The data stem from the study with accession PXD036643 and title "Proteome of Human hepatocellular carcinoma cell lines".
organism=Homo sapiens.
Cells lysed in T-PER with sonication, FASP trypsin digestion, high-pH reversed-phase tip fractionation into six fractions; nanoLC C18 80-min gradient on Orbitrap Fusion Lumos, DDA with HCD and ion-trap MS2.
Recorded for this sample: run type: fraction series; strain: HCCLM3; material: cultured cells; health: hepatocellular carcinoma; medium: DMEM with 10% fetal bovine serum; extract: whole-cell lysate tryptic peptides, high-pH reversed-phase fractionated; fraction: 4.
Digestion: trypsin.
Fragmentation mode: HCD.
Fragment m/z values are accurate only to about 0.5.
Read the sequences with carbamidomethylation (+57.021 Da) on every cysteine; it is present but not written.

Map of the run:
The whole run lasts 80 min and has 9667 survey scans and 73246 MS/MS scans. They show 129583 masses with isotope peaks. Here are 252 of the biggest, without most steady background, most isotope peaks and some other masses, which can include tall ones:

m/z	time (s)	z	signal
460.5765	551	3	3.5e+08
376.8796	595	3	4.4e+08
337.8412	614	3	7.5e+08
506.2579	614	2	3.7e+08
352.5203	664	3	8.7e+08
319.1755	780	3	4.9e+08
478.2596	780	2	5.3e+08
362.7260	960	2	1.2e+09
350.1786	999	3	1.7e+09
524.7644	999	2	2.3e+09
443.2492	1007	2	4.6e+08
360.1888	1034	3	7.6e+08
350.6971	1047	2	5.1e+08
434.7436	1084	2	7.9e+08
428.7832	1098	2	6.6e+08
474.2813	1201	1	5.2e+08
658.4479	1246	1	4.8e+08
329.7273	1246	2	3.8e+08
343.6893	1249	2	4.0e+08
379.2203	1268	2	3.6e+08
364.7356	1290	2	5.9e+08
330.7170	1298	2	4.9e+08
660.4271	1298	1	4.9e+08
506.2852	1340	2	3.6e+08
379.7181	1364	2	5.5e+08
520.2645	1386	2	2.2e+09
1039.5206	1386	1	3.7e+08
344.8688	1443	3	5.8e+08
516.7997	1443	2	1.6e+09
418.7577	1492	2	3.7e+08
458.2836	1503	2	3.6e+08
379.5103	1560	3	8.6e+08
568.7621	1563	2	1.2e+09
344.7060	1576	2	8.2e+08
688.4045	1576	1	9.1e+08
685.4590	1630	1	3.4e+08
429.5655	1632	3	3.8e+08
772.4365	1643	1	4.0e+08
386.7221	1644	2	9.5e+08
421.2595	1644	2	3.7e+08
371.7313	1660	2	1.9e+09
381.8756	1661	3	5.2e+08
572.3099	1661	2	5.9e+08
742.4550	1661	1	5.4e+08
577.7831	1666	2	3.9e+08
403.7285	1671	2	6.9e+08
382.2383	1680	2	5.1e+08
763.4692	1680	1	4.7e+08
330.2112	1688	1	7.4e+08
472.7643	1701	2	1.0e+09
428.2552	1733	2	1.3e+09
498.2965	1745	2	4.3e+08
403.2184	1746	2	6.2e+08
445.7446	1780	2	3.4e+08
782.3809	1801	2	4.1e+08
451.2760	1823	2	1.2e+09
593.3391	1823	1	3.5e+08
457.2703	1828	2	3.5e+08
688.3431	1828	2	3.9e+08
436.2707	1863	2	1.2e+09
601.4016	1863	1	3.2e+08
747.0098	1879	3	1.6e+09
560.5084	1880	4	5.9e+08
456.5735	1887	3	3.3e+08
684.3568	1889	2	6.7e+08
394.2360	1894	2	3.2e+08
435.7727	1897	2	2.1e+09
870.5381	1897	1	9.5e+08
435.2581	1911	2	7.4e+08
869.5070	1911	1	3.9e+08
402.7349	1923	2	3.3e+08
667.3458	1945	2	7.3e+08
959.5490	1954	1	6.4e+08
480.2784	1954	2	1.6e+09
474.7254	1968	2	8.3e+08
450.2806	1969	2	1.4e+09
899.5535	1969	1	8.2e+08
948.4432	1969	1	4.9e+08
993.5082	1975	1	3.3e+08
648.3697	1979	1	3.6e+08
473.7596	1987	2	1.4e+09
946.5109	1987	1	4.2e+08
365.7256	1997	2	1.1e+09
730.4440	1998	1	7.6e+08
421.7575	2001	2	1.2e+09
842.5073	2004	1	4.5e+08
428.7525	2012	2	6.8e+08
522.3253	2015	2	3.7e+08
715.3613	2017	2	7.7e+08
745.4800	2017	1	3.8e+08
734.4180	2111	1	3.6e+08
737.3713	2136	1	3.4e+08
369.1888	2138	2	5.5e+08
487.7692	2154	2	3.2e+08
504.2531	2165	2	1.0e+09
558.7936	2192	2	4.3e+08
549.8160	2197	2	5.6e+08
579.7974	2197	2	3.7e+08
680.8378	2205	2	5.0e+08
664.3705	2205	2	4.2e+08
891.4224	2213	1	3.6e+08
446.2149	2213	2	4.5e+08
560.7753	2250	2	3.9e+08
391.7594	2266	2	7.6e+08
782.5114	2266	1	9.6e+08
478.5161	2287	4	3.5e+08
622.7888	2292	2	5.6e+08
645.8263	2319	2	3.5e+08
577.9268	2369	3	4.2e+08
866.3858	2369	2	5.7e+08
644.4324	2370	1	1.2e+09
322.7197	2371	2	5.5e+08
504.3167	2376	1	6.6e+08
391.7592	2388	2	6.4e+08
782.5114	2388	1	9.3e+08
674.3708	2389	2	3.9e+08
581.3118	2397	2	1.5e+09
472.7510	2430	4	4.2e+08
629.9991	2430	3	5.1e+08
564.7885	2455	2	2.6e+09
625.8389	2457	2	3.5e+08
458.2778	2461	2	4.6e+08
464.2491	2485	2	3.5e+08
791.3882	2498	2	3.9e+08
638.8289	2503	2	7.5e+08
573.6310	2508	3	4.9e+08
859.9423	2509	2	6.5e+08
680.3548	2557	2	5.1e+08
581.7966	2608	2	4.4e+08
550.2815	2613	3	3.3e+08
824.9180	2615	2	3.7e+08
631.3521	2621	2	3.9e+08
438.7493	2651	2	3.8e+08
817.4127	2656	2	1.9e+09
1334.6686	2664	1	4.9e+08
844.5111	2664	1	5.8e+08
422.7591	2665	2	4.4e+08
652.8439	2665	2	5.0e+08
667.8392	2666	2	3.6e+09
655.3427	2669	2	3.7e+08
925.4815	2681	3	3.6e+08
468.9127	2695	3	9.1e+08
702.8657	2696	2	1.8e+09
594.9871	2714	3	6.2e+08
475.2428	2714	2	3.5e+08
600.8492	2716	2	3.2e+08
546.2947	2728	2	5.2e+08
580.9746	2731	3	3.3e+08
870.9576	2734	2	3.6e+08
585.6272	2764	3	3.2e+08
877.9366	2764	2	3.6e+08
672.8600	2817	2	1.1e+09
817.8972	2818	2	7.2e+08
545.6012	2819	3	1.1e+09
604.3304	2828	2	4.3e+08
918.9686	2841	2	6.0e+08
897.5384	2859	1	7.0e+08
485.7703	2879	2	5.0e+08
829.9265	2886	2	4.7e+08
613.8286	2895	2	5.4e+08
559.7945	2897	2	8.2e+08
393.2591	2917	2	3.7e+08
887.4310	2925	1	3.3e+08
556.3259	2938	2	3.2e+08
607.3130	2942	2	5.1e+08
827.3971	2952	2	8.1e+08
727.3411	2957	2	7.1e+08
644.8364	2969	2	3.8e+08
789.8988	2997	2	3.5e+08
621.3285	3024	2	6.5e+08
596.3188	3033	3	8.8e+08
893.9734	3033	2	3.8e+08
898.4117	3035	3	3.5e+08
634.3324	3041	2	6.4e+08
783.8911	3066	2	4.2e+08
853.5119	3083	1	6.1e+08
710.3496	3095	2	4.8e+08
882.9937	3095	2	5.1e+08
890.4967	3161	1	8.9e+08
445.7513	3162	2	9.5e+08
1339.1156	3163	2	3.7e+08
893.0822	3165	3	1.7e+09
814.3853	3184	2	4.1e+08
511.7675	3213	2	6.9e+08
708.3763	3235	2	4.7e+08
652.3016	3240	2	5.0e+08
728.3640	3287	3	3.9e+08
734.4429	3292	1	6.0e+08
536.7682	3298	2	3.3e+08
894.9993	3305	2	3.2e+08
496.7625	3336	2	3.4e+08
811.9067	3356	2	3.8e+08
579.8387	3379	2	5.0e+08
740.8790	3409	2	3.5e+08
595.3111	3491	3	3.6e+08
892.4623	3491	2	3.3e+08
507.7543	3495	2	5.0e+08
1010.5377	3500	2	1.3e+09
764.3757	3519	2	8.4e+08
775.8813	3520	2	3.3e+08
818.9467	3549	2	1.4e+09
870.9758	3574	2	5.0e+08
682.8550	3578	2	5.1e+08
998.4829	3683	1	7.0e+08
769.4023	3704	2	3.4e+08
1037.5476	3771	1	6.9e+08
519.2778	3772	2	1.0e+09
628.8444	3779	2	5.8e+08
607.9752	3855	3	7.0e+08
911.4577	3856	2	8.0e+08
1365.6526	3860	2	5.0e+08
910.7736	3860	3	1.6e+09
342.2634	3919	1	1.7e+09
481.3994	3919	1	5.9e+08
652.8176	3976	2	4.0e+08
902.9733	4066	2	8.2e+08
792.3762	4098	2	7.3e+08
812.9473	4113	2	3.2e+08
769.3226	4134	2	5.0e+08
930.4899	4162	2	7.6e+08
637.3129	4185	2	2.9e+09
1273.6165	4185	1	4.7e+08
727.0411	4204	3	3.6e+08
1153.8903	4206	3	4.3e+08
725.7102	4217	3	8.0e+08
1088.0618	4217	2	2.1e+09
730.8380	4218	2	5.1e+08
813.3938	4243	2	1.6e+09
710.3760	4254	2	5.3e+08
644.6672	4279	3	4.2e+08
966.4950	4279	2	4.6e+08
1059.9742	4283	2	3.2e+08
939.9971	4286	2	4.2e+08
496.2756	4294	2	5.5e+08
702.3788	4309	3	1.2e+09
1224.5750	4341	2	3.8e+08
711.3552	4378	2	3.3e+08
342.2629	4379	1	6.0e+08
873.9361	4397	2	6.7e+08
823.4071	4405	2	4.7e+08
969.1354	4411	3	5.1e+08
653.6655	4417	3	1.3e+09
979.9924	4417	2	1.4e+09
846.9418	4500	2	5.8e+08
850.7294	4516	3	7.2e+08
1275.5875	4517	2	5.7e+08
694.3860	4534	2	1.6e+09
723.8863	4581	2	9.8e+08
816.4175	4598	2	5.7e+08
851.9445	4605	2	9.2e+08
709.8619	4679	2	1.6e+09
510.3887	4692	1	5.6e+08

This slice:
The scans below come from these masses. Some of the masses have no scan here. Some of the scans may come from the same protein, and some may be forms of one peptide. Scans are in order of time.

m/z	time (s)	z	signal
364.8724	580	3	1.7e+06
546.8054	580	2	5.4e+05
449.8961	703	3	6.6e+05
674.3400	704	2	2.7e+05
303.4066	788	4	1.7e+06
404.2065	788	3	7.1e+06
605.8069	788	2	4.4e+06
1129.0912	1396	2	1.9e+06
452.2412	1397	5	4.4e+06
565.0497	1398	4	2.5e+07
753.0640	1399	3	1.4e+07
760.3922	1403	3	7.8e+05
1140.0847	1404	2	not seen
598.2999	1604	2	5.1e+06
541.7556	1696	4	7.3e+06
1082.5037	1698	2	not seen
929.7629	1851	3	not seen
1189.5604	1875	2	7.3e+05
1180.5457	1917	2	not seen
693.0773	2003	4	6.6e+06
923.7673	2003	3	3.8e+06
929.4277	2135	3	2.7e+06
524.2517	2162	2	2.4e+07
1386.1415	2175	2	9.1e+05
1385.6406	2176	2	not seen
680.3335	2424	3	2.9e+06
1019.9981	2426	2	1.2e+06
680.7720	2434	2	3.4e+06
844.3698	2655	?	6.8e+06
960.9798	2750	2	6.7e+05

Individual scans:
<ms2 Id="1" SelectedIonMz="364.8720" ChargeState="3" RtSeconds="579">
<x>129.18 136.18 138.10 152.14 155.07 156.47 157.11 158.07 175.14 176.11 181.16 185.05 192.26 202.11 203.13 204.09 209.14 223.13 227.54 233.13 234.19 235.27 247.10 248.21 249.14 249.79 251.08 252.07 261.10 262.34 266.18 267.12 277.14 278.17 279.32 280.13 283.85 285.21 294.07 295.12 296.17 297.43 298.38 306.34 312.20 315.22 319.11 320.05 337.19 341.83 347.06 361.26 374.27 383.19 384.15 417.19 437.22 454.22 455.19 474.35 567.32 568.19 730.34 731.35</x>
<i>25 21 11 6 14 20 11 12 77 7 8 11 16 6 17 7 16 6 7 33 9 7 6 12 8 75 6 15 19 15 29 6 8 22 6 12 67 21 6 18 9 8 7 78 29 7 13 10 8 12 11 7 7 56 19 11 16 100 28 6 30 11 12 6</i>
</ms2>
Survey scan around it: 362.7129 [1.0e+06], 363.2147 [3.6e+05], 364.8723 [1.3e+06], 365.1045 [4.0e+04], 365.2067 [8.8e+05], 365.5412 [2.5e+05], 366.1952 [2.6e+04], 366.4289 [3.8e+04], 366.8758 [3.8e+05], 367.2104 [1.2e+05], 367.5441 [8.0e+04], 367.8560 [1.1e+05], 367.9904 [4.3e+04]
Fragment annotation:
mz,ion
175.14,y1
312.20,y2
383.19,y3
192.26,y3(2+)
454.22,y4
227.54,y4(2+)
567.32,y5
730.34,y6
266.18,b2
158.07,y1-NH3
294.07,y2-H2O
295.12,y2-NH3
136.18,imm Y
384.15,y3+i
455.19,y4+i
568.19,y5+i
731.35,y6+i
Likeliest peptide: HKPYLAAHR (99%)
Protein: DNA-binding protein REPIN1 (REPIN1, Q9BWE0)

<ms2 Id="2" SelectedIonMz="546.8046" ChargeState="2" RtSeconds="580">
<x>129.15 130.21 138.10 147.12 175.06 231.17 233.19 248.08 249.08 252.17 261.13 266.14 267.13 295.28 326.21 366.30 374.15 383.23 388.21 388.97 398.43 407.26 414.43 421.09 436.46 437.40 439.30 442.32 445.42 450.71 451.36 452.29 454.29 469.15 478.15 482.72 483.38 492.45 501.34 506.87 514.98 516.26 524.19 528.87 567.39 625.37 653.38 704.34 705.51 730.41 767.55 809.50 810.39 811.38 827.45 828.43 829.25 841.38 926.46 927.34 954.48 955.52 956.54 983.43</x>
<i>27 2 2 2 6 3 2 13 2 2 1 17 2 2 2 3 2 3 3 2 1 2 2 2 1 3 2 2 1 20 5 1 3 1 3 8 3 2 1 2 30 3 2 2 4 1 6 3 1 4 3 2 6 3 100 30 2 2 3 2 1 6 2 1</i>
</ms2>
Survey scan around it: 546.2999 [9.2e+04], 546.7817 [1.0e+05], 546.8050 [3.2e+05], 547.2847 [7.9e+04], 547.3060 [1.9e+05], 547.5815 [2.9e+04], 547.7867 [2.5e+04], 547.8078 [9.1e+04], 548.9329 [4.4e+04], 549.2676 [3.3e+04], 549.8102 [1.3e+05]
The same neutral mass as scan 1, at another charge and at about the same time. Shared peaks include that scan's b2, y1, y3, y4, y5 and y6.
Fragment annotation:
mz,ion
175.06,y1
383.23,y3
454.29,y4
567.39,y5
730.41,y6
827.45,y7
955.52,y8
266.14,b2
810.39,y7-NH3
248.08,b2-H2O
450.71,b8-H2O(2+)
811.38,y7-NH3+i
828.43,y7+i
956.54,y8+i
Likeliest peptide: HKPYLAAHR (99%)
Protein: DNA-binding protein REPIN1 (REPIN1, Q9BWE0)

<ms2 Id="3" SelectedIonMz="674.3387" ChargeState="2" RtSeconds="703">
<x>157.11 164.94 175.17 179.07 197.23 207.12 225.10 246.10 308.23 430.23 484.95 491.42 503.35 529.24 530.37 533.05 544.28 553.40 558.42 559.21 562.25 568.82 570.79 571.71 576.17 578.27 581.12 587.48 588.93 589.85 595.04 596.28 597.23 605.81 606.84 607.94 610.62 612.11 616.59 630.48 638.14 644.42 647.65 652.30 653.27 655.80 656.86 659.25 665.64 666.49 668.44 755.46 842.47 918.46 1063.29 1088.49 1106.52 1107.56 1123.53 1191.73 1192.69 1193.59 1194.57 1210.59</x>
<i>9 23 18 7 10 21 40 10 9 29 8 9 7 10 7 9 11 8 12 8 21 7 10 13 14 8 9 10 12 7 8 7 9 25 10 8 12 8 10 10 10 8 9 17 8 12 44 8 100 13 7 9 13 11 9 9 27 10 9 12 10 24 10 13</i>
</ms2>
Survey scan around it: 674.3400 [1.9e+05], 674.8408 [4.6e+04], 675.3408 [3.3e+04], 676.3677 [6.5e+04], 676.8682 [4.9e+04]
Fragment annotation:
mz,ion
175.17,y1
430.23,y4
1123.53,y10
562.25,y10(2+)
1210.59,y11
605.81,y11(2+)
225.10,b2
576.17,b5
918.46,b8
587.48,b11(2+)
157.11,y1-H2O
668.44,y6-NH3
842.47,y8-NH3
1106.52,y10-NH3
553.40,y10-H2O(2+)
1193.59,y11-NH3
207.12,b2-H2O
197.23,a2
665.64,parent-H2O(2+)
1107.56,y10-NH3+i
1194.57,y11-NH3+i
Likeliest peptide: HSTYSSVRPASR (90%)
Protein: Cytospin-B (SPECC1, Q5M775)

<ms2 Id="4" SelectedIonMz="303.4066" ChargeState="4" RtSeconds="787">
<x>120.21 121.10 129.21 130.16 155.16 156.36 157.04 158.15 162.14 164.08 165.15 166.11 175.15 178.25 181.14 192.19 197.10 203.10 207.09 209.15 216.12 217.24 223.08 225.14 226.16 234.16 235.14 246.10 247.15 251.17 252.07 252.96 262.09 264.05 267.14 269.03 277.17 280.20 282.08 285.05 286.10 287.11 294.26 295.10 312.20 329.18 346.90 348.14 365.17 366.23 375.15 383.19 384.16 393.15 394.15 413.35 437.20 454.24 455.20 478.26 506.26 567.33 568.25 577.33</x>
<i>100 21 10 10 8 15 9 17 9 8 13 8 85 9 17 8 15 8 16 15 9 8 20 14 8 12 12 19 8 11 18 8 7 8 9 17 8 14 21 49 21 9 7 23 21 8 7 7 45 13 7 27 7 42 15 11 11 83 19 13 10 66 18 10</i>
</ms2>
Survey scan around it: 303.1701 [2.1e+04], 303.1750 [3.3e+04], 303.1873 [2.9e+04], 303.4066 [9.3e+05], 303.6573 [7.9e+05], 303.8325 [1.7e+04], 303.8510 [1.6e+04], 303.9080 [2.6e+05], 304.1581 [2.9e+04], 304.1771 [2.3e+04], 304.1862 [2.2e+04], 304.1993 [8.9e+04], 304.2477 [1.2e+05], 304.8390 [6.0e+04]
Fragment annotation:
mz,ion
175.15,y1
312.20,y2
383.19,y3
192.19,y3(2+)
454.24,y4
567.33,y5
235.14,b2
294.26,y2-H2O
295.10,y2-NH3
365.17,y3-H2O
437.20,y4-NH3
207.09,a2
120.21,imm F
384.16,y3+i
455.20,y4+i
568.25,y5+i
Likeliest peptide: FSQGSHLAAHR (99%)
Protein: DNA-binding protein REPIN1 (REPIN1, Q9BWE0)

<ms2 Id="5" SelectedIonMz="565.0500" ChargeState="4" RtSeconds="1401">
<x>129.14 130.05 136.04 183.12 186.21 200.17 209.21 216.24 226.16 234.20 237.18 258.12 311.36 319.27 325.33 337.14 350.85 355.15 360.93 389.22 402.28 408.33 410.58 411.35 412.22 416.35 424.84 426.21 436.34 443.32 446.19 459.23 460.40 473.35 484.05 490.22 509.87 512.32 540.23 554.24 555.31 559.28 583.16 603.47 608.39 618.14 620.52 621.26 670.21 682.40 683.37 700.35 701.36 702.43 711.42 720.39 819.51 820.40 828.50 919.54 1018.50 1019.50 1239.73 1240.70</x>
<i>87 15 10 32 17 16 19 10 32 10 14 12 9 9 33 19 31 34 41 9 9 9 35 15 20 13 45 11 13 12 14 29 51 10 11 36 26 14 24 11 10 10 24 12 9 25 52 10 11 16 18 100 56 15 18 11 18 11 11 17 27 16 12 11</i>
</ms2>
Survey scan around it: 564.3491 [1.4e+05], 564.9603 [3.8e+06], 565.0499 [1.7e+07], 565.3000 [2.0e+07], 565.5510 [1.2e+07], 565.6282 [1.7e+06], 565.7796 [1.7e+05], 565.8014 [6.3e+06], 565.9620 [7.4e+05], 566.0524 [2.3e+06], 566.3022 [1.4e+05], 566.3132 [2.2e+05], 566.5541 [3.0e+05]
Fragment annotation:
mz,ion
389.22,y3
490.22,y4
700.35,y6
350.85,y6(2+)
828.50,y7
443.32,y8(2+)
1239.73,y11
620.52,y11(2+)
559.28,y15(3+)
200.17,b2
337.14,b3
436.34,b4
583.16,b5
711.42,b6
424.84,b7(2+)
919.54,b8
460.40,b8(2+)
1018.50,b9
509.87,b9(2+)
129.14,y1-H2O
258.12,y2-NH3
683.37,y6-NH3 or a6
701.36,y6+i
1019.50,b9+i
1240.70,y11+i
Likeliest peptide: AQHVFQHAVPQEGKPITNQK (99%)
Protein: Bleomycin hydrolase (BLMH, Q13867)

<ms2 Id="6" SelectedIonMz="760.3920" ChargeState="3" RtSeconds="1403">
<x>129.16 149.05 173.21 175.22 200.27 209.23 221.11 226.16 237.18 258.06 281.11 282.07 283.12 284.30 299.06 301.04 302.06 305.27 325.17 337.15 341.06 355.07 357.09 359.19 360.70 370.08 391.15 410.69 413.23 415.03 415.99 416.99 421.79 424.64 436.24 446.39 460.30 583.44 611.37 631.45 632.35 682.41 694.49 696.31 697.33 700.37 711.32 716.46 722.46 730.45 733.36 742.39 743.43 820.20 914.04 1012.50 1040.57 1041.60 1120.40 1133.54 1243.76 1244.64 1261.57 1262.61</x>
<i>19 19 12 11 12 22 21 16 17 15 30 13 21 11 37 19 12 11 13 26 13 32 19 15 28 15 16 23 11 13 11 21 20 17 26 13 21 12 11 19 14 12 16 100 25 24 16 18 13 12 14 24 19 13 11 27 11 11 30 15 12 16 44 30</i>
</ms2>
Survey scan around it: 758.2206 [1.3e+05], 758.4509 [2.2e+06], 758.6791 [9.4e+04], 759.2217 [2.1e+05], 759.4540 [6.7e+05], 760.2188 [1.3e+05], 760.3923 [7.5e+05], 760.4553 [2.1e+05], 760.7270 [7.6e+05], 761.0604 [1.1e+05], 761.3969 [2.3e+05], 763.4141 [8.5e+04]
Against scan 5, this peptide measures about 21.98 Da heavier. The peaks in common include that scan's b2, b3, b4, b6, b7(2+), b8(2+) and y6. Moved by the same mass, divided by the ion's charge: scan 5's y11 to 1261.57, y11(2+) to 631.45.
Fragment annotation:
mz,ion
700.37,y6
1261.57,y11
631.45,y11(2+)
716.46,y13(2+)
1040.57,y18(2+)
200.27,b2
337.15,b3
436.24,b4
711.32,b6
424.64,b7(2+)
460.30,b8(2+)
1243.76,b11
258.06,y2-NH3
682.41,y6-H2O
1262.61,y11+i
Likeliest peptide: AQHVFQHAVPQEGKPITNQK, carrying a sodium ion in place of a proton (+21.982 Da) at an undetermined site (90%)
Protein: Bleomycin hydrolase (BLMH, Q13867)

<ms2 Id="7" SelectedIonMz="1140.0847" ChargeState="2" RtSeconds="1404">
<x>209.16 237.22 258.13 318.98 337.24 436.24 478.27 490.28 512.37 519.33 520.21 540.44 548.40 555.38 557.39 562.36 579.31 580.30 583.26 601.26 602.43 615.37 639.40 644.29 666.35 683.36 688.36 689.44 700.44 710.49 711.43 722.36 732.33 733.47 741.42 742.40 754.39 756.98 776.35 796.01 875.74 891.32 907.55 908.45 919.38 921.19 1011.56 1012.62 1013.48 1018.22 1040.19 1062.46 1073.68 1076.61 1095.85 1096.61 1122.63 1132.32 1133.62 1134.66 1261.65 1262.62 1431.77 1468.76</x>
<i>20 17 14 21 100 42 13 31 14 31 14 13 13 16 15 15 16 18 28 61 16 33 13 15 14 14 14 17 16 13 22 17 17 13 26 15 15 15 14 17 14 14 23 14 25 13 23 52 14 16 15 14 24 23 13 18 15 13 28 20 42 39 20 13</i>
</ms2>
The same neutral mass as scan 6, in a different charge state and at about the same time. Recurring here: scan 6's b3, b4, b6, y6 and y11.
Fragment annotation:
mz,ion
490.28,y4
700.44,y6
1261.65,y11
1431.77,y13
337.24,b3
436.24,b4
583.26,b5
711.43,b6
919.38,b8
258.13,y2-NH3
555.38,a5
683.36,a6 or y6-NH3
1262.62,y11+i
Likeliest peptide: AQHVFQHAVPQEGKPITNQK with a sodium ion in place of a proton (+21.982 Da) (unlocalised) (90%)
Protein: Bleomycin hydrolase (BLMH, Q13867)

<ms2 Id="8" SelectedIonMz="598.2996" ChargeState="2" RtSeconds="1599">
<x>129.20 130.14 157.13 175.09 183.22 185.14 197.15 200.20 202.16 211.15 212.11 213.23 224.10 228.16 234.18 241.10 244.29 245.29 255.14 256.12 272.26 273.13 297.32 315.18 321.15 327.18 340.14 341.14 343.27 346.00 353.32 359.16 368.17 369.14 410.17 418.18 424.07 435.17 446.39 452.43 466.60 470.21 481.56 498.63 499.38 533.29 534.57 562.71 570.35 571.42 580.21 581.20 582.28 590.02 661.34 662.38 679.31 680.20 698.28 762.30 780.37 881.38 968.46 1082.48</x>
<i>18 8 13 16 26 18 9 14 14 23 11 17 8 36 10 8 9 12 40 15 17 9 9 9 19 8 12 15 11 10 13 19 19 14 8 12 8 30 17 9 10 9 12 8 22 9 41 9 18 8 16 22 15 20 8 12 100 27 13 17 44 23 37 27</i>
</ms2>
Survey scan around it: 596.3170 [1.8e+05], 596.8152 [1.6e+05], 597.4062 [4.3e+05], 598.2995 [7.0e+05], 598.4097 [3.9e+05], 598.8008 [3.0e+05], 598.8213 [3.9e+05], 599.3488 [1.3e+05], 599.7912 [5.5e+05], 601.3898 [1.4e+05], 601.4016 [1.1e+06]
Fragment annotation:
mz,ion
234.18,y2
321.15,y3
435.17,y4
582.28,y5
679.31,y6
340.14,y6(2+)
780.37,y7
881.38,y8
968.46,y9
1082.48,y10
228.16,b2
315.18,b3
418.18,y4-NH3
661.34,y6-H2O
762.30,y7-H2O
211.15,b2-NH3
200.20,a2
680.20,y6+i
Likeliest peptide: INSTTPFNSSK (99%)
Protein: Protein ELYS (AHCTF1, Q8WYP5)

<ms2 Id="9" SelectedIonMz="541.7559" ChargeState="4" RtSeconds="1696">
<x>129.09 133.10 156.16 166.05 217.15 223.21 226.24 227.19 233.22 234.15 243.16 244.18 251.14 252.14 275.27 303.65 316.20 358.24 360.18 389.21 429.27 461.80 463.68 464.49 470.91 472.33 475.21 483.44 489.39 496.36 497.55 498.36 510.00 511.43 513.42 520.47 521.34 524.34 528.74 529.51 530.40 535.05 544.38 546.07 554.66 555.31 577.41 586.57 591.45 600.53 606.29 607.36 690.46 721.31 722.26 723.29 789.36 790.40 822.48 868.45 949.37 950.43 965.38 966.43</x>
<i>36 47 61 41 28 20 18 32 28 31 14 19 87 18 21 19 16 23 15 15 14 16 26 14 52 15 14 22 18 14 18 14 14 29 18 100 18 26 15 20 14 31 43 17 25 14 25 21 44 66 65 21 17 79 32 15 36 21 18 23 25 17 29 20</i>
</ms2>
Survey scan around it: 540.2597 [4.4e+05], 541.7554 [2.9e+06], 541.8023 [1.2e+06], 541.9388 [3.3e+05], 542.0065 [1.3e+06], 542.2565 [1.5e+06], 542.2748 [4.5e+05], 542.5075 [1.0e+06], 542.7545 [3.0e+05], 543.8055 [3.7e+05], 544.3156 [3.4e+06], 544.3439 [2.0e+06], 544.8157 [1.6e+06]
Fragment annotation:
mz,ion
389.21,y3
606.29,y5
303.65,y5(2+)
721.31,y6
868.45,y7
965.38,y8
483.44,y8(2+)
251.14,b2
524.34,b5
470.91,b8(2+)
520.47,b9(2+)
600.53,b10(2+)
129.09,y1-H2O
511.43,b9-H2O(2+)
591.45,b10-H2O(2+)
223.21,a2
275.27,y2 or y4(2+)
607.36,y5+i
722.26,y6+i
966.43,y8+i
Likeliest peptide: IHTGDRPYVCPFDGCNKK (99%)
Protein: Transcriptional repressor protein YY1 (YY1, P25490)

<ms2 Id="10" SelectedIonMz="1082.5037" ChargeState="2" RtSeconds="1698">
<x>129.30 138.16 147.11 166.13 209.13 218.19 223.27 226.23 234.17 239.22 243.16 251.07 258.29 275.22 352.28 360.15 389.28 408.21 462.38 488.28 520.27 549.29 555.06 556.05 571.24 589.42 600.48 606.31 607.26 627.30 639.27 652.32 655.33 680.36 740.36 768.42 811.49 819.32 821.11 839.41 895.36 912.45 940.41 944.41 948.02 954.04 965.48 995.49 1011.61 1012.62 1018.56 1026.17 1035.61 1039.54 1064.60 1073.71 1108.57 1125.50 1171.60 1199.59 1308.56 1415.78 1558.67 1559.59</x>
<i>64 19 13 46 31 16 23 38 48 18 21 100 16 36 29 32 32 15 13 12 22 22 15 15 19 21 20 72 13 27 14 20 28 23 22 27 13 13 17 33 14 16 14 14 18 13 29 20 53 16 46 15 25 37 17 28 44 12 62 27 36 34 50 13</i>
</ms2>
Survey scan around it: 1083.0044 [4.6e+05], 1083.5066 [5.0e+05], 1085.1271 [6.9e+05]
Same neutral mass as scan 9, in a different charge state and at about the same time. Shared peaks include scan 9's b2, b9(2+), b10(2+), y3, y5 and y8.
Fragment annotation:
mz,ion
147.11,y1
275.22,y2
389.28,y3
549.29,y4
606.31,y5
965.48,y8
1125.50,y9
821.11,y13(2+)
1026.17,y17(2+)
251.07,b2
352.28,b3
680.36,b6
940.41,b8
1039.54,b9
520.27,b9(2+)
1199.59,b10
600.48,b10(2+)
1558.67,b13
258.29,y2-NH3
223.27,a2
652.32,a6
912.45,a8
1073.71,parent-H2O(2+)
607.26,y5+i
1559.59,b13+i
Likeliest peptide: IHTGDRPYVCPFDGCNKK (99%)
Protein: Transcriptional repressor protein YY1 (YY1, P25490)

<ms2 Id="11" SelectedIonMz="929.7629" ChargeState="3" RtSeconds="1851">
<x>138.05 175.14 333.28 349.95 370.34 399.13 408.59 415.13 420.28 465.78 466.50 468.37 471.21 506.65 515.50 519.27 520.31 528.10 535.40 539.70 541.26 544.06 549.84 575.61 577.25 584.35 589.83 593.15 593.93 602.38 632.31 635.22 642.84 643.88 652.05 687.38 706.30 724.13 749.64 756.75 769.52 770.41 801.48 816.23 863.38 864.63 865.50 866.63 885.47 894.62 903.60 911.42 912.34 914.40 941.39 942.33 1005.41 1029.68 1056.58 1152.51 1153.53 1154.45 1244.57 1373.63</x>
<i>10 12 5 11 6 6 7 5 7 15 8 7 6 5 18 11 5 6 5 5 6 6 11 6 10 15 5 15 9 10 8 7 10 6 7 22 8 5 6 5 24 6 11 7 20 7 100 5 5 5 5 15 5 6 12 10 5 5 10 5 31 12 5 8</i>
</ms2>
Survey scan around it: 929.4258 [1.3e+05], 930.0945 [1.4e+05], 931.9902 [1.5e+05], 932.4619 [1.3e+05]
Fragment annotation:
mz,ion
175.14,y1
333.28,y3
420.28,y4
519.27,y5
632.31,y6
769.52,y7
941.39,y9
471.21,y9(2+)
1056.58,y10
1153.53,y11
577.25,y11(2+)
816.23,b7
408.59,b7(2+)
465.78,b8(2+)
515.50,b9(2+)
602.38,b11(2+)
1373.63,b13
687.38,b13(2+)
549.84,b10-H2O(2+)
914.40,b17-H2O(2+)
399.13,a4
865.50,b16(2+) or b25-H2O(3+)
770.41,y7+i
1154.45,y11+i
Likeliest peptide: TMHGHDHNVSSVAIM[+15.9949]PN[+0.9840]GDHIVSASR at M+1 (90%)
Protein: Platelet-activating factor acetylhydrolase IB subunit beta (PAFAH1B1, P43034)

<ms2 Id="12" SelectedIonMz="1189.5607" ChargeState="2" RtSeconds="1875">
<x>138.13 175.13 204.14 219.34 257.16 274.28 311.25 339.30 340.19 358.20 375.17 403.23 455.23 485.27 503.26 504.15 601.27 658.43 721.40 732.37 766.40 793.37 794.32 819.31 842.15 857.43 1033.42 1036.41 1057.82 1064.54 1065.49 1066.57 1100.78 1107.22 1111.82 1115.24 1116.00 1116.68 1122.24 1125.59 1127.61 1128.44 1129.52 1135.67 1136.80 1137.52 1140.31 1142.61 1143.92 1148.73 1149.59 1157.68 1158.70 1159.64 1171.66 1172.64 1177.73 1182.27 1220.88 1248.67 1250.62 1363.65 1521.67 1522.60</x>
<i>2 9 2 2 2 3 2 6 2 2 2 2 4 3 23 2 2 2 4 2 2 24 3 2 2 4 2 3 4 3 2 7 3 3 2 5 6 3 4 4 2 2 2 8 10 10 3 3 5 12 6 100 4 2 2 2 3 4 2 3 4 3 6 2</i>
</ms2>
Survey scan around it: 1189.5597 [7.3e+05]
Fragment annotation:
mz,ion
175.13,y1
274.28,y2
503.26,y4
732.37,y6
1137.52,y10
1250.62,y11
1363.65,y12
1521.67,y14
1116.00,y20(2+)
403.23,b3
857.43,b7
1128.44,b10
257.16,y2-NH3
358.20,y3-NH3
485.27,y4-H2O
601.27,y5-NH3
504.15,y4+i
1129.52,b10+i
1522.60,y14+i
Likeliest peptide: M[+15.9949]VRPNQDGTLIASCSNDQTVR (99%)
Protein: Platelet-activating factor acetylhydrolase IB subunit beta (PAFAH1B1, P43034)

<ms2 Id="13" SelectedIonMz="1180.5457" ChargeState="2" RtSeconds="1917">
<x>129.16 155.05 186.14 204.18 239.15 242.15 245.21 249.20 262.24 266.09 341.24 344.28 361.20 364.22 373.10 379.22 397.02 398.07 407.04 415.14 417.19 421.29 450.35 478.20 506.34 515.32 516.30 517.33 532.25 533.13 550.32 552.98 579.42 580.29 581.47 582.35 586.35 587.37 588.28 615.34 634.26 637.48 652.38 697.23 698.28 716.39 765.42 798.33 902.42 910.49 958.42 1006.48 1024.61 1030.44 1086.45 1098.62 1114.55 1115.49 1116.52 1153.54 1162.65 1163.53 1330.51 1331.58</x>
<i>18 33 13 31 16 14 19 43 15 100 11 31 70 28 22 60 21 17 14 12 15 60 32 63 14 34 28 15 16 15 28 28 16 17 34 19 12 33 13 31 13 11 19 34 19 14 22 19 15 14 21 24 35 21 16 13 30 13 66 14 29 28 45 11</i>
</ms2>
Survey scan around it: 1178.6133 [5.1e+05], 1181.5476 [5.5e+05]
Fragment annotation:
mz,ion
204.18,y2
364.22,y3
421.29,y4
550.32,y5
697.23,y6
798.33,y7
958.42,y8
1086.45,y9
1330.51,y11
266.09,b2
379.22,b3
478.20,b4
615.34,b5
716.39,b6
902.42,b8
1030.44,b9
129.16,y1-H2O
186.14,y2-H2O
532.25,y5-H2O
249.20,b2-NH3
361.20,b3-H2O
450.35,a4
587.37,a5
1331.58,y11+i
Likeliest peptide: HQLVHTGEKPFQCTFEGCGK (99%)
Protein: Transcriptional repressor protein YY1 (YY1, P25490) (or a close relative)

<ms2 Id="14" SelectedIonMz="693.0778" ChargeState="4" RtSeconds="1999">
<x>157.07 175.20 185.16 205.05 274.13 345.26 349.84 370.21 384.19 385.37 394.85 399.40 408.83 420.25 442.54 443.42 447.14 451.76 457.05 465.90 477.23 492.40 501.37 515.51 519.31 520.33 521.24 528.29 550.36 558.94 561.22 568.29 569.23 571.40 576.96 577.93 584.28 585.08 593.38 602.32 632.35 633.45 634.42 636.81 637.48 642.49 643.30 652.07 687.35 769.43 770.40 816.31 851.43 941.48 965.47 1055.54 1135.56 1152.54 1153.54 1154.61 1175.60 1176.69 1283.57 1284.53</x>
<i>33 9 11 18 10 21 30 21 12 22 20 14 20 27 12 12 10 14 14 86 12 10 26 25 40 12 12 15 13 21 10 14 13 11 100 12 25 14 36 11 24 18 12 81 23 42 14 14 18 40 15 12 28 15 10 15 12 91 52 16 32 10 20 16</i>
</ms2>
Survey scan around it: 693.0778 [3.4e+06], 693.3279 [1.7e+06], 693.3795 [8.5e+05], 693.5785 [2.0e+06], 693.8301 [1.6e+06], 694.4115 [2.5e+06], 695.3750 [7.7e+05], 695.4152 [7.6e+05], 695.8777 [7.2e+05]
Fragment annotation:
mz,ion
175.20,y1
420.25,y4
519.31,y5
632.35,y6
769.43,y7
385.37,y7(2+)
941.48,y9
1055.54,y10
528.29,y10(2+)
1152.54,y11
576.96,y11(2+)
1283.57,y12
642.49,y12(2+)
370.21,b3
816.31,b7
408.83,b7(2+)
465.90,b8(2+)
515.51,b9(2+)
558.94,b10(2+)
602.32,b11(2+)
687.35,b13(2+)
1175.60,b22(2+)
157.07,y1-H2O
1135.56,y11-NH3
205.05,a2 or b4-H2O(2+)
652.07,b12(2+) or y19(3+)
520.33,y5+i
770.40,y7+i
1153.54,y11+i
Likeliest peptide: TMHGHDHNVSSVAIMPNGDHIVSASR (99%)
Protein: Platelet-activating factor acetylhydrolase IB subunit beta (PAFAH1B1, P43034)

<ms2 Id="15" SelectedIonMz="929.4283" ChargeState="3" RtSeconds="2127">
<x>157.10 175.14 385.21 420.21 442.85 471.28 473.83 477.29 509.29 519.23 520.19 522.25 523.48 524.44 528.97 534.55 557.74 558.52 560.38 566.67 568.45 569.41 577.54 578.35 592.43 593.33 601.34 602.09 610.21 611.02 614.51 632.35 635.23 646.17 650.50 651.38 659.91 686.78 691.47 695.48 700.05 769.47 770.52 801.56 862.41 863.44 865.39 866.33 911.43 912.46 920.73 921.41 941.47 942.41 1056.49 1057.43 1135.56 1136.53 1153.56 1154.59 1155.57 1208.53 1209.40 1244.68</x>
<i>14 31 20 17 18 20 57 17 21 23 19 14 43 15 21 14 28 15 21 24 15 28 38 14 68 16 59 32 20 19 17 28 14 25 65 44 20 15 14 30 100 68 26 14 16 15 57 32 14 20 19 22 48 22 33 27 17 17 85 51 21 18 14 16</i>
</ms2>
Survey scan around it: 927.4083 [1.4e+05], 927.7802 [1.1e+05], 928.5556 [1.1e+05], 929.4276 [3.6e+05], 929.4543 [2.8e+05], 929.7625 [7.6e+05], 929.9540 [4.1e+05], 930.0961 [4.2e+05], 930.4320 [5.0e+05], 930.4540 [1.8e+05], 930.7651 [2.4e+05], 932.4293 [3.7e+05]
Against scan 14, this peptide measures about 16.98 Da heavier. Shared peaks include scan 14's y1, y4, y5, y6, y7, y7(2+) and y9. Moved by the same mass, divided by the ion's charge: that scan's b13(2+) to 695.48.
Fragment annotation:
mz,ion
175.14,y1
420.21,y4
519.23,y5
632.35,y6
769.47,y7
385.21,y7(2+)
442.85,y8(2+)
941.47,y9
471.28,y9(2+)
1056.49,y10
528.97,y10(2+)
1153.56,y11
921.41,y18(2+)
473.83,b8(2+)
566.67,b10(2+)
659.91,b12(2+)
695.48,b13(2+)
635.23,b18(3+)
157.10,y1-H2O
1135.56,y11-H2O
1136.53,y11-NH3
862.41,y17-H2O(2+)
523.48,y15(3+) or b9(2+)
577.54,y11(2+) or b16(3+)
770.52,y7+i
942.41,y9+i
1057.43,y10+i
1154.59,y11+i
Likeliest peptide: TM[+15.9949]HGHDHNVSSVAIMPN[+0.9840]GDHIVSASR (95%)
Protein: Platelet-activating factor acetylhydrolase IB subunit beta (PAFAH1B1, P43034)

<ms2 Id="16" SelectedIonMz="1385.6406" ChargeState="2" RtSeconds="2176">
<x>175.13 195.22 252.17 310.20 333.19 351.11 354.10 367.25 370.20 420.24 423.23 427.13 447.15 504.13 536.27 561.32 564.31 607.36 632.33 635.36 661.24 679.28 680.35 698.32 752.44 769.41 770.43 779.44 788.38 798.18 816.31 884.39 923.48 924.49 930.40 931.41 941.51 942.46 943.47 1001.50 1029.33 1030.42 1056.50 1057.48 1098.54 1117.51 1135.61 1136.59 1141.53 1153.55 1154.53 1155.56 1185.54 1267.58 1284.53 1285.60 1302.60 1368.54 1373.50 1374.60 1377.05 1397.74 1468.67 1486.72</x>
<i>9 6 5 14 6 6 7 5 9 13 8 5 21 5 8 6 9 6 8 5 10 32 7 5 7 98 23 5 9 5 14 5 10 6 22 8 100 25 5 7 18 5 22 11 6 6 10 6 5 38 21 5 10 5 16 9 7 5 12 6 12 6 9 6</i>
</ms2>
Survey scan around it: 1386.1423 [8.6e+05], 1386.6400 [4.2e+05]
Relative to scan 14, the neutral mass is about 0.98 Da heavier. Recurring here: that scan's b3, b7, y1, y4, y6, y7 and y9.
Fragment annotation:
mz,ion
175.13,y1
333.19,y3
420.24,y4
632.33,y6
769.41,y7
884.39,y8
941.51,y9
1056.50,y10
1153.55,y11
1397.74,y13
1468.67,y14
370.20,b3
427.13,b4
564.31,b5
679.28,b6
816.31,b7
930.40,b8
1029.33,b9
1302.60,b12
1373.50,b13
1486.72,b14
752.44,y7-NH3
923.48,y9-H2O
1135.61,y11-H2O
1267.58,y12-NH3
661.24,b6-H2O
798.18,b7-H2O
1098.54,b10-H2O
1185.54,b11-H2O
536.27,a5
788.38,a7
1284.53,b12-H2O or y12
680.35,b6+i
770.43,y7+i
931.41,b8+i
942.46,y9+i
1030.42,b9+i
1057.48,y10+i
1154.53,y11+i
1374.60,b13+i
Likeliest peptide: TMHGHDHNVSSVAIMPN[+0.9840]GDHIVSASR (99%)
Protein: Platelet-activating factor acetylhydrolase IB subunit beta (PAFAH1B1, P43034)

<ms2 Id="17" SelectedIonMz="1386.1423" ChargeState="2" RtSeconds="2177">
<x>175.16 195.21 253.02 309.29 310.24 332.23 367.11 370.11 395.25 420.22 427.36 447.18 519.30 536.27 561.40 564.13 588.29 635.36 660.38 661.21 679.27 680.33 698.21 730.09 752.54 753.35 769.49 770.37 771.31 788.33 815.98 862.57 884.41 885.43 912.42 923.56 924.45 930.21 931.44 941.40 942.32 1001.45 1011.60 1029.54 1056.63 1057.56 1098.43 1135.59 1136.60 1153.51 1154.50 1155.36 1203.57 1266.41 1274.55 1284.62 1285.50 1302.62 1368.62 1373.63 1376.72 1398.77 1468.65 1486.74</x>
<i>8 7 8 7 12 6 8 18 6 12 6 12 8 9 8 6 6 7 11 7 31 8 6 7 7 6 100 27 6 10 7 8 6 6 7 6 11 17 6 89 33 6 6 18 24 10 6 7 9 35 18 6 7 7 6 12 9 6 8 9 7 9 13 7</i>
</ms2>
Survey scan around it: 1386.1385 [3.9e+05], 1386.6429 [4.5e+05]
Fragment annotation:
mz,ion
175.16,y1
420.22,y4
519.30,y5
769.49,y7
884.41,y8
941.40,y9
1056.63,y10
1153.51,y11
1284.62,y12
370.11,b3
427.36,b4
564.13,b5
679.27,b6
930.21,b8
1029.54,b9
1203.57,b11
1302.62,b12
1373.63,b13
1486.74,b14
752.54,y7-NH3
923.56,y9-H2O
924.45,y9-NH3
1135.59,y11-H2O
1136.60,y11-NH3
912.42,b8-H2O
1011.60,b9-H2O
1098.43,b10-H2O
536.27,a5
788.33,a7
1001.45,a9
1274.55,a12
1468.65,y14 or b14-H2O
1376.72,parent-H2O(2+)
680.33,b6+i
770.37,y7+i
942.32,y9+i
1057.56,y10+i
1154.50,y11+i
Likeliest peptide: TMHGHDHNVSSVAIMPN[+0.9840]GDHIVSASR at M+1 (90%)
Protein: Platelet-activating factor acetylhydrolase IB subunit beta (PAFAH1B1, P43034)

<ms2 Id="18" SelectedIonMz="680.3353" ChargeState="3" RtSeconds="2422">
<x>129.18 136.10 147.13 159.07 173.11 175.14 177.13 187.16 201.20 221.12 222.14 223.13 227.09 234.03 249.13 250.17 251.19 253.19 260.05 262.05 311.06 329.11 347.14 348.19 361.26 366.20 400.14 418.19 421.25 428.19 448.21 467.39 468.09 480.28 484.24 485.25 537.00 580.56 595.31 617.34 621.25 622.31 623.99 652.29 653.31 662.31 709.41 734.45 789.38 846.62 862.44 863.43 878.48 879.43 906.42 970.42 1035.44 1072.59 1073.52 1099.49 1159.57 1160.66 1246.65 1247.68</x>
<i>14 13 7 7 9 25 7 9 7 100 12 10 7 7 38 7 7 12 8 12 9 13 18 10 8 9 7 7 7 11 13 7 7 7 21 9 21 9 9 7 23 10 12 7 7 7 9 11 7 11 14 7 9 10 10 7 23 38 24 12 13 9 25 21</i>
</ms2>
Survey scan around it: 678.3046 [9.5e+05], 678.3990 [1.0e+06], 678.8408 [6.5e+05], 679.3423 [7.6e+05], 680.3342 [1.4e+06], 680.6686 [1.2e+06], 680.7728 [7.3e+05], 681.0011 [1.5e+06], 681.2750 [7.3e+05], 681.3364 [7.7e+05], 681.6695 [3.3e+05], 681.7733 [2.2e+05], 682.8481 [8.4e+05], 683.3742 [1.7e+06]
Fragment annotation:
mz,ion
175.14,y1
347.14,y3
484.24,y4
621.25,y5
311.06,y5(2+)
734.45,y6
862.44,y7
1072.59,y9
537.00,y9(2+)
1159.57,y10
1246.65,y11
623.99,y11(2+)
789.38,y15(2+)
846.62,y16(2+)
249.13,b2
329.11,y3-H2O
221.12,a2
580.56,y10(2+) or b12-H2O(2+)
485.25,y4+i
622.31,y5+i
1073.52,y9+i
1160.66,y10+i
1247.68,y11+i
Likeliest peptide: TFVN[+0.9840]GSSVSSPIQLHHGDR (90%); or TFVNGSSVSSPIQ[+0.9840]LHHGDR (5%)
Protein: Kinesin-like protein KIF13B (KIF13B, Q9NQT8)

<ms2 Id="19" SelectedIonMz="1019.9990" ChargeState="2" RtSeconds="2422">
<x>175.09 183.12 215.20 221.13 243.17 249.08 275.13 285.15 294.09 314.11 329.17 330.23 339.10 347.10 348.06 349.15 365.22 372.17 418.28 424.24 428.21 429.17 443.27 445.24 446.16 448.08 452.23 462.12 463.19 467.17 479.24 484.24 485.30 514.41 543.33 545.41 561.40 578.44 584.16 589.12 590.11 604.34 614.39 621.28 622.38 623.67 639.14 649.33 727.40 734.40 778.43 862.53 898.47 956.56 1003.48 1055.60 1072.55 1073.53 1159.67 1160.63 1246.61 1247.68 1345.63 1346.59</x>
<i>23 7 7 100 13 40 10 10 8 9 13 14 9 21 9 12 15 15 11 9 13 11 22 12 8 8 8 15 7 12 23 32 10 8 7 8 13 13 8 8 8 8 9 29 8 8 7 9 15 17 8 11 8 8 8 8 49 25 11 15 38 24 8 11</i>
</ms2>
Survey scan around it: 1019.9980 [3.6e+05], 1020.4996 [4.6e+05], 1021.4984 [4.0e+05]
Same neutral mass as scan 18, at another charge and at about the same time. The peaks in common include that scan's y3, y4, y5, y6, y9, y10, y11 and y11(2+).
Fragment annotation:
mz,ion
175.09,y1
347.10,y3
484.24,y4
621.28,y5
734.40,y6
1072.55,y9
1159.67,y10
1246.61,y11
623.67,y11(2+)
1345.63,y12
249.08,b2
463.19,b4
778.43,b15(2+)
329.17,y3-H2O
467.17,y4-NH3
604.34,y5-NH3
1055.60,y9-NH3
330.23,b3-H2O
445.24,b4-H2O
589.12,b6-H2O
590.11,b6-NH3
221.13,a2
862.53,y7 or b9-H2O
485.30,y4+i
622.38,y5+i
1073.53,y9+i
1247.68,y11+i
Likeliest peptide: TFVN[+0.9840]GSSVSSPIQLHHGDR (90%)
Protein: Kinesin-like protein KIF13B (KIF13B, Q9NQT8)

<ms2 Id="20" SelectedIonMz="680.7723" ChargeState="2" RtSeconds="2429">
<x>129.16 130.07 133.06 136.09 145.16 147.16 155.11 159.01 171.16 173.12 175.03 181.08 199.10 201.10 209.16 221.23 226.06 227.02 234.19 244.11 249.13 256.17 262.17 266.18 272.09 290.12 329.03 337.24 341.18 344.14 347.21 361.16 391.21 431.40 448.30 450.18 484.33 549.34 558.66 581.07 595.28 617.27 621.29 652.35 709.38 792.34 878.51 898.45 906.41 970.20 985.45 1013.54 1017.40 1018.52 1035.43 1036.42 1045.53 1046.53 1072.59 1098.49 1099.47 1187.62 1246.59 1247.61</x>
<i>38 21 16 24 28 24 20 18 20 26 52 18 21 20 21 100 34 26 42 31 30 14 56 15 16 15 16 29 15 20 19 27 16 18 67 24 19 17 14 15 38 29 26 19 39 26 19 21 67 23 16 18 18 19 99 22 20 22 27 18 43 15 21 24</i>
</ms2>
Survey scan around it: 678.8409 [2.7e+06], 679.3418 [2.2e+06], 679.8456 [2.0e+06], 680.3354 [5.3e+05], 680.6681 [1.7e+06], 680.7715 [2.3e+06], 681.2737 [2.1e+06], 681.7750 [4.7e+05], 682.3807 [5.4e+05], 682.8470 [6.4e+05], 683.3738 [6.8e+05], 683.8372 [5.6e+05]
Fragment annotation:
mz,ion
175.03,y1
361.16,y2
448.30,y3
595.28,y4
709.38,y5
1099.47,y8
262.17,b2
391.21,b3
652.35,b5
344.14,y2-NH3
244.11,b2-H2O
234.19,a2
159.01,imm W
Likeliest peptide: TCENM[+15.9949]NFSWR (99%)
Protein: RNA-binding protein FUS (FUS, P35637)

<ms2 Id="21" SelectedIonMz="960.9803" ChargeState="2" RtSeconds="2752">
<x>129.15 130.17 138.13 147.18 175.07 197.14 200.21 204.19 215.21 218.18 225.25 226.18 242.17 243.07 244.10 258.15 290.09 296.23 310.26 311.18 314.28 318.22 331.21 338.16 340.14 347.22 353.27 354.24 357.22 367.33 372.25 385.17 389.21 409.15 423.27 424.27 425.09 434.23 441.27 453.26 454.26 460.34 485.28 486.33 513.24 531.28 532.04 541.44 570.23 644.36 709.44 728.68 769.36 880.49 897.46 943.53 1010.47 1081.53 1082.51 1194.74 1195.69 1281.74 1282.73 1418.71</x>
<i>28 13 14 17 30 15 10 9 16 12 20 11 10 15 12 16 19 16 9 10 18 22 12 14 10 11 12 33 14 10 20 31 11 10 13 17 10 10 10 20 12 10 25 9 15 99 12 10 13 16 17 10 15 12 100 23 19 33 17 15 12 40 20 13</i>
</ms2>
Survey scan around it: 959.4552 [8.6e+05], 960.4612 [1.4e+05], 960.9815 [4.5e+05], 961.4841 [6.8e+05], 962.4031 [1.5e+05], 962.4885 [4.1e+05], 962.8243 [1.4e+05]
Fragment annotation:
mz,ion
175.07,y1
441.27,y3
769.36,y6
897.46,y7
1010.47,y8
1081.53,y9
541.44,y9(2+)
1194.74,y10
1281.74,y11
1418.71,y12
243.07,b2
372.25,b3
354.24,b3-H2O
485.28,b4-H2O
215.21,a2
486.33,b4-H2O+i
1082.51,y9+i
1195.69,y10+i
1282.73,y11+i
Likeliest peptide: ELEMHSLALQNTLHER (99%)
Protein: Microtubule cross-linking factor 1 (MTCL1, Q9Y4B5)

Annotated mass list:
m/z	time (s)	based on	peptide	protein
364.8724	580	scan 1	HKPYLAAHR	REPIN1
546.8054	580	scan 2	HKPYLAAHR	REPIN1
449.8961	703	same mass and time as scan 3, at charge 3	HSTYSSVRPASR	SPECC1
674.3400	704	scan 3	HSTYSSVRPASR	SPECC1
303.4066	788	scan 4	FSQGSHLAAHR	REPIN1
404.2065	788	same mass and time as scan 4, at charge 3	FSQGSHLAAHR	REPIN1
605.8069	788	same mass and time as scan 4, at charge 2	FSQGSHLAAHR	REPIN1
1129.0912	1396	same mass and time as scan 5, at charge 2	AQHVFQHAVPQEGKPITNQK	BLMH
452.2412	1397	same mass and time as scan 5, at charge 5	AQHVFQHAVPQEGKPITNQK	BLMH
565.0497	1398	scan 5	AQHVFQHAVPQEGKPITNQK	BLMH
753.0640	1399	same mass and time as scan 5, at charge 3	AQHVFQHAVPQEGKPITNQK	BLMH
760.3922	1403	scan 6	AQHVFQHAVPQEGKPITNQK with a sodium ion in place of a proton (+21.982 Da) (unlocalised)	BLMH
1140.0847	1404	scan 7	AQHVFQHAVPQEGKPITNQK with a sodium ion in place of a proton (+21.982 Da); the site is not settled	BLMH
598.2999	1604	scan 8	INSTTPFNSSK	AHCTF1
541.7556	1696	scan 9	IHTGDRPYVCPFDGCNKK	YY1
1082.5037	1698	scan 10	IHTGDRPYVCPFDGCNKK	YY1
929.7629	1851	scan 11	TMHGHDHNVSSVAIM[+15.9949]PN[+0.9840]GDHIVSASR at M+1	PAFAH1B1
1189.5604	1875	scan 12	M[+15.9949]VRPNQDGTLIASCSNDQTVR	PAFAH1B1
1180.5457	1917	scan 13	HQLVHTGEKPFQCTFEGCGK	YY1 (or a close relative)
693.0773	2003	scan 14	TMHGHDHNVSSVAIMPNGDHIVSASR	PAFAH1B1
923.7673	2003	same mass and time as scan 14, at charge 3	TMHGHDHNVSSVAIMPNGDHIVSASR	PAFAH1B1
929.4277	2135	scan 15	TM[+15.9949]HGHDHNVSSVAIMPN[+0.9840]GDHIVSASR	PAFAH1B1
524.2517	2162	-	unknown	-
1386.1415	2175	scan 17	TMHGHDHNVSSVAIMPN[+0.9840]GDHIVSASR at M+1	PAFAH1B1
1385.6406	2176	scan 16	TMHGHDHNVSSVAIMPN[+0.9840]GDHIVSASR	PAFAH1B1
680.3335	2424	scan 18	TFVN[+0.9840]GSSVSSPIQLHHGDR (site uncertain)	KIF13B
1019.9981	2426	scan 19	TFVN[+0.9840]GSSVSSPIQLHHGDR	KIF13B
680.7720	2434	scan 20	TCENM[+15.9949]NFSWR	FUS
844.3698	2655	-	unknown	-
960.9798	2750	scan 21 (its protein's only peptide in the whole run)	ELEMHSLALQNTLHER	MTCL1 (rests on one peptide)

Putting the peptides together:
- Scans 1, 2 and 4: 2 peptides of DNA-binding protein REPIN1 (REPIN1, Q9BWE0). These scans cover residues 440-450 and 470-478 of its 567 residues.
- Scans 9, 10 and 13: 2 peptides of Transcriptional repressor protein YY1 (YY1, P25490). These scans cover residues 343-362 and 376-393 of its 414 residues. 1 of the peptides could also come from a close relative.
- Scans 11, 12, 14, 15, 16 and 17: 2 peptides of Platelet-activating factor acetylhydrolase IB subunit beta (PAFAH1B1, P43034). These scans cover residues 187-212 and 239-259 of its 410 residues.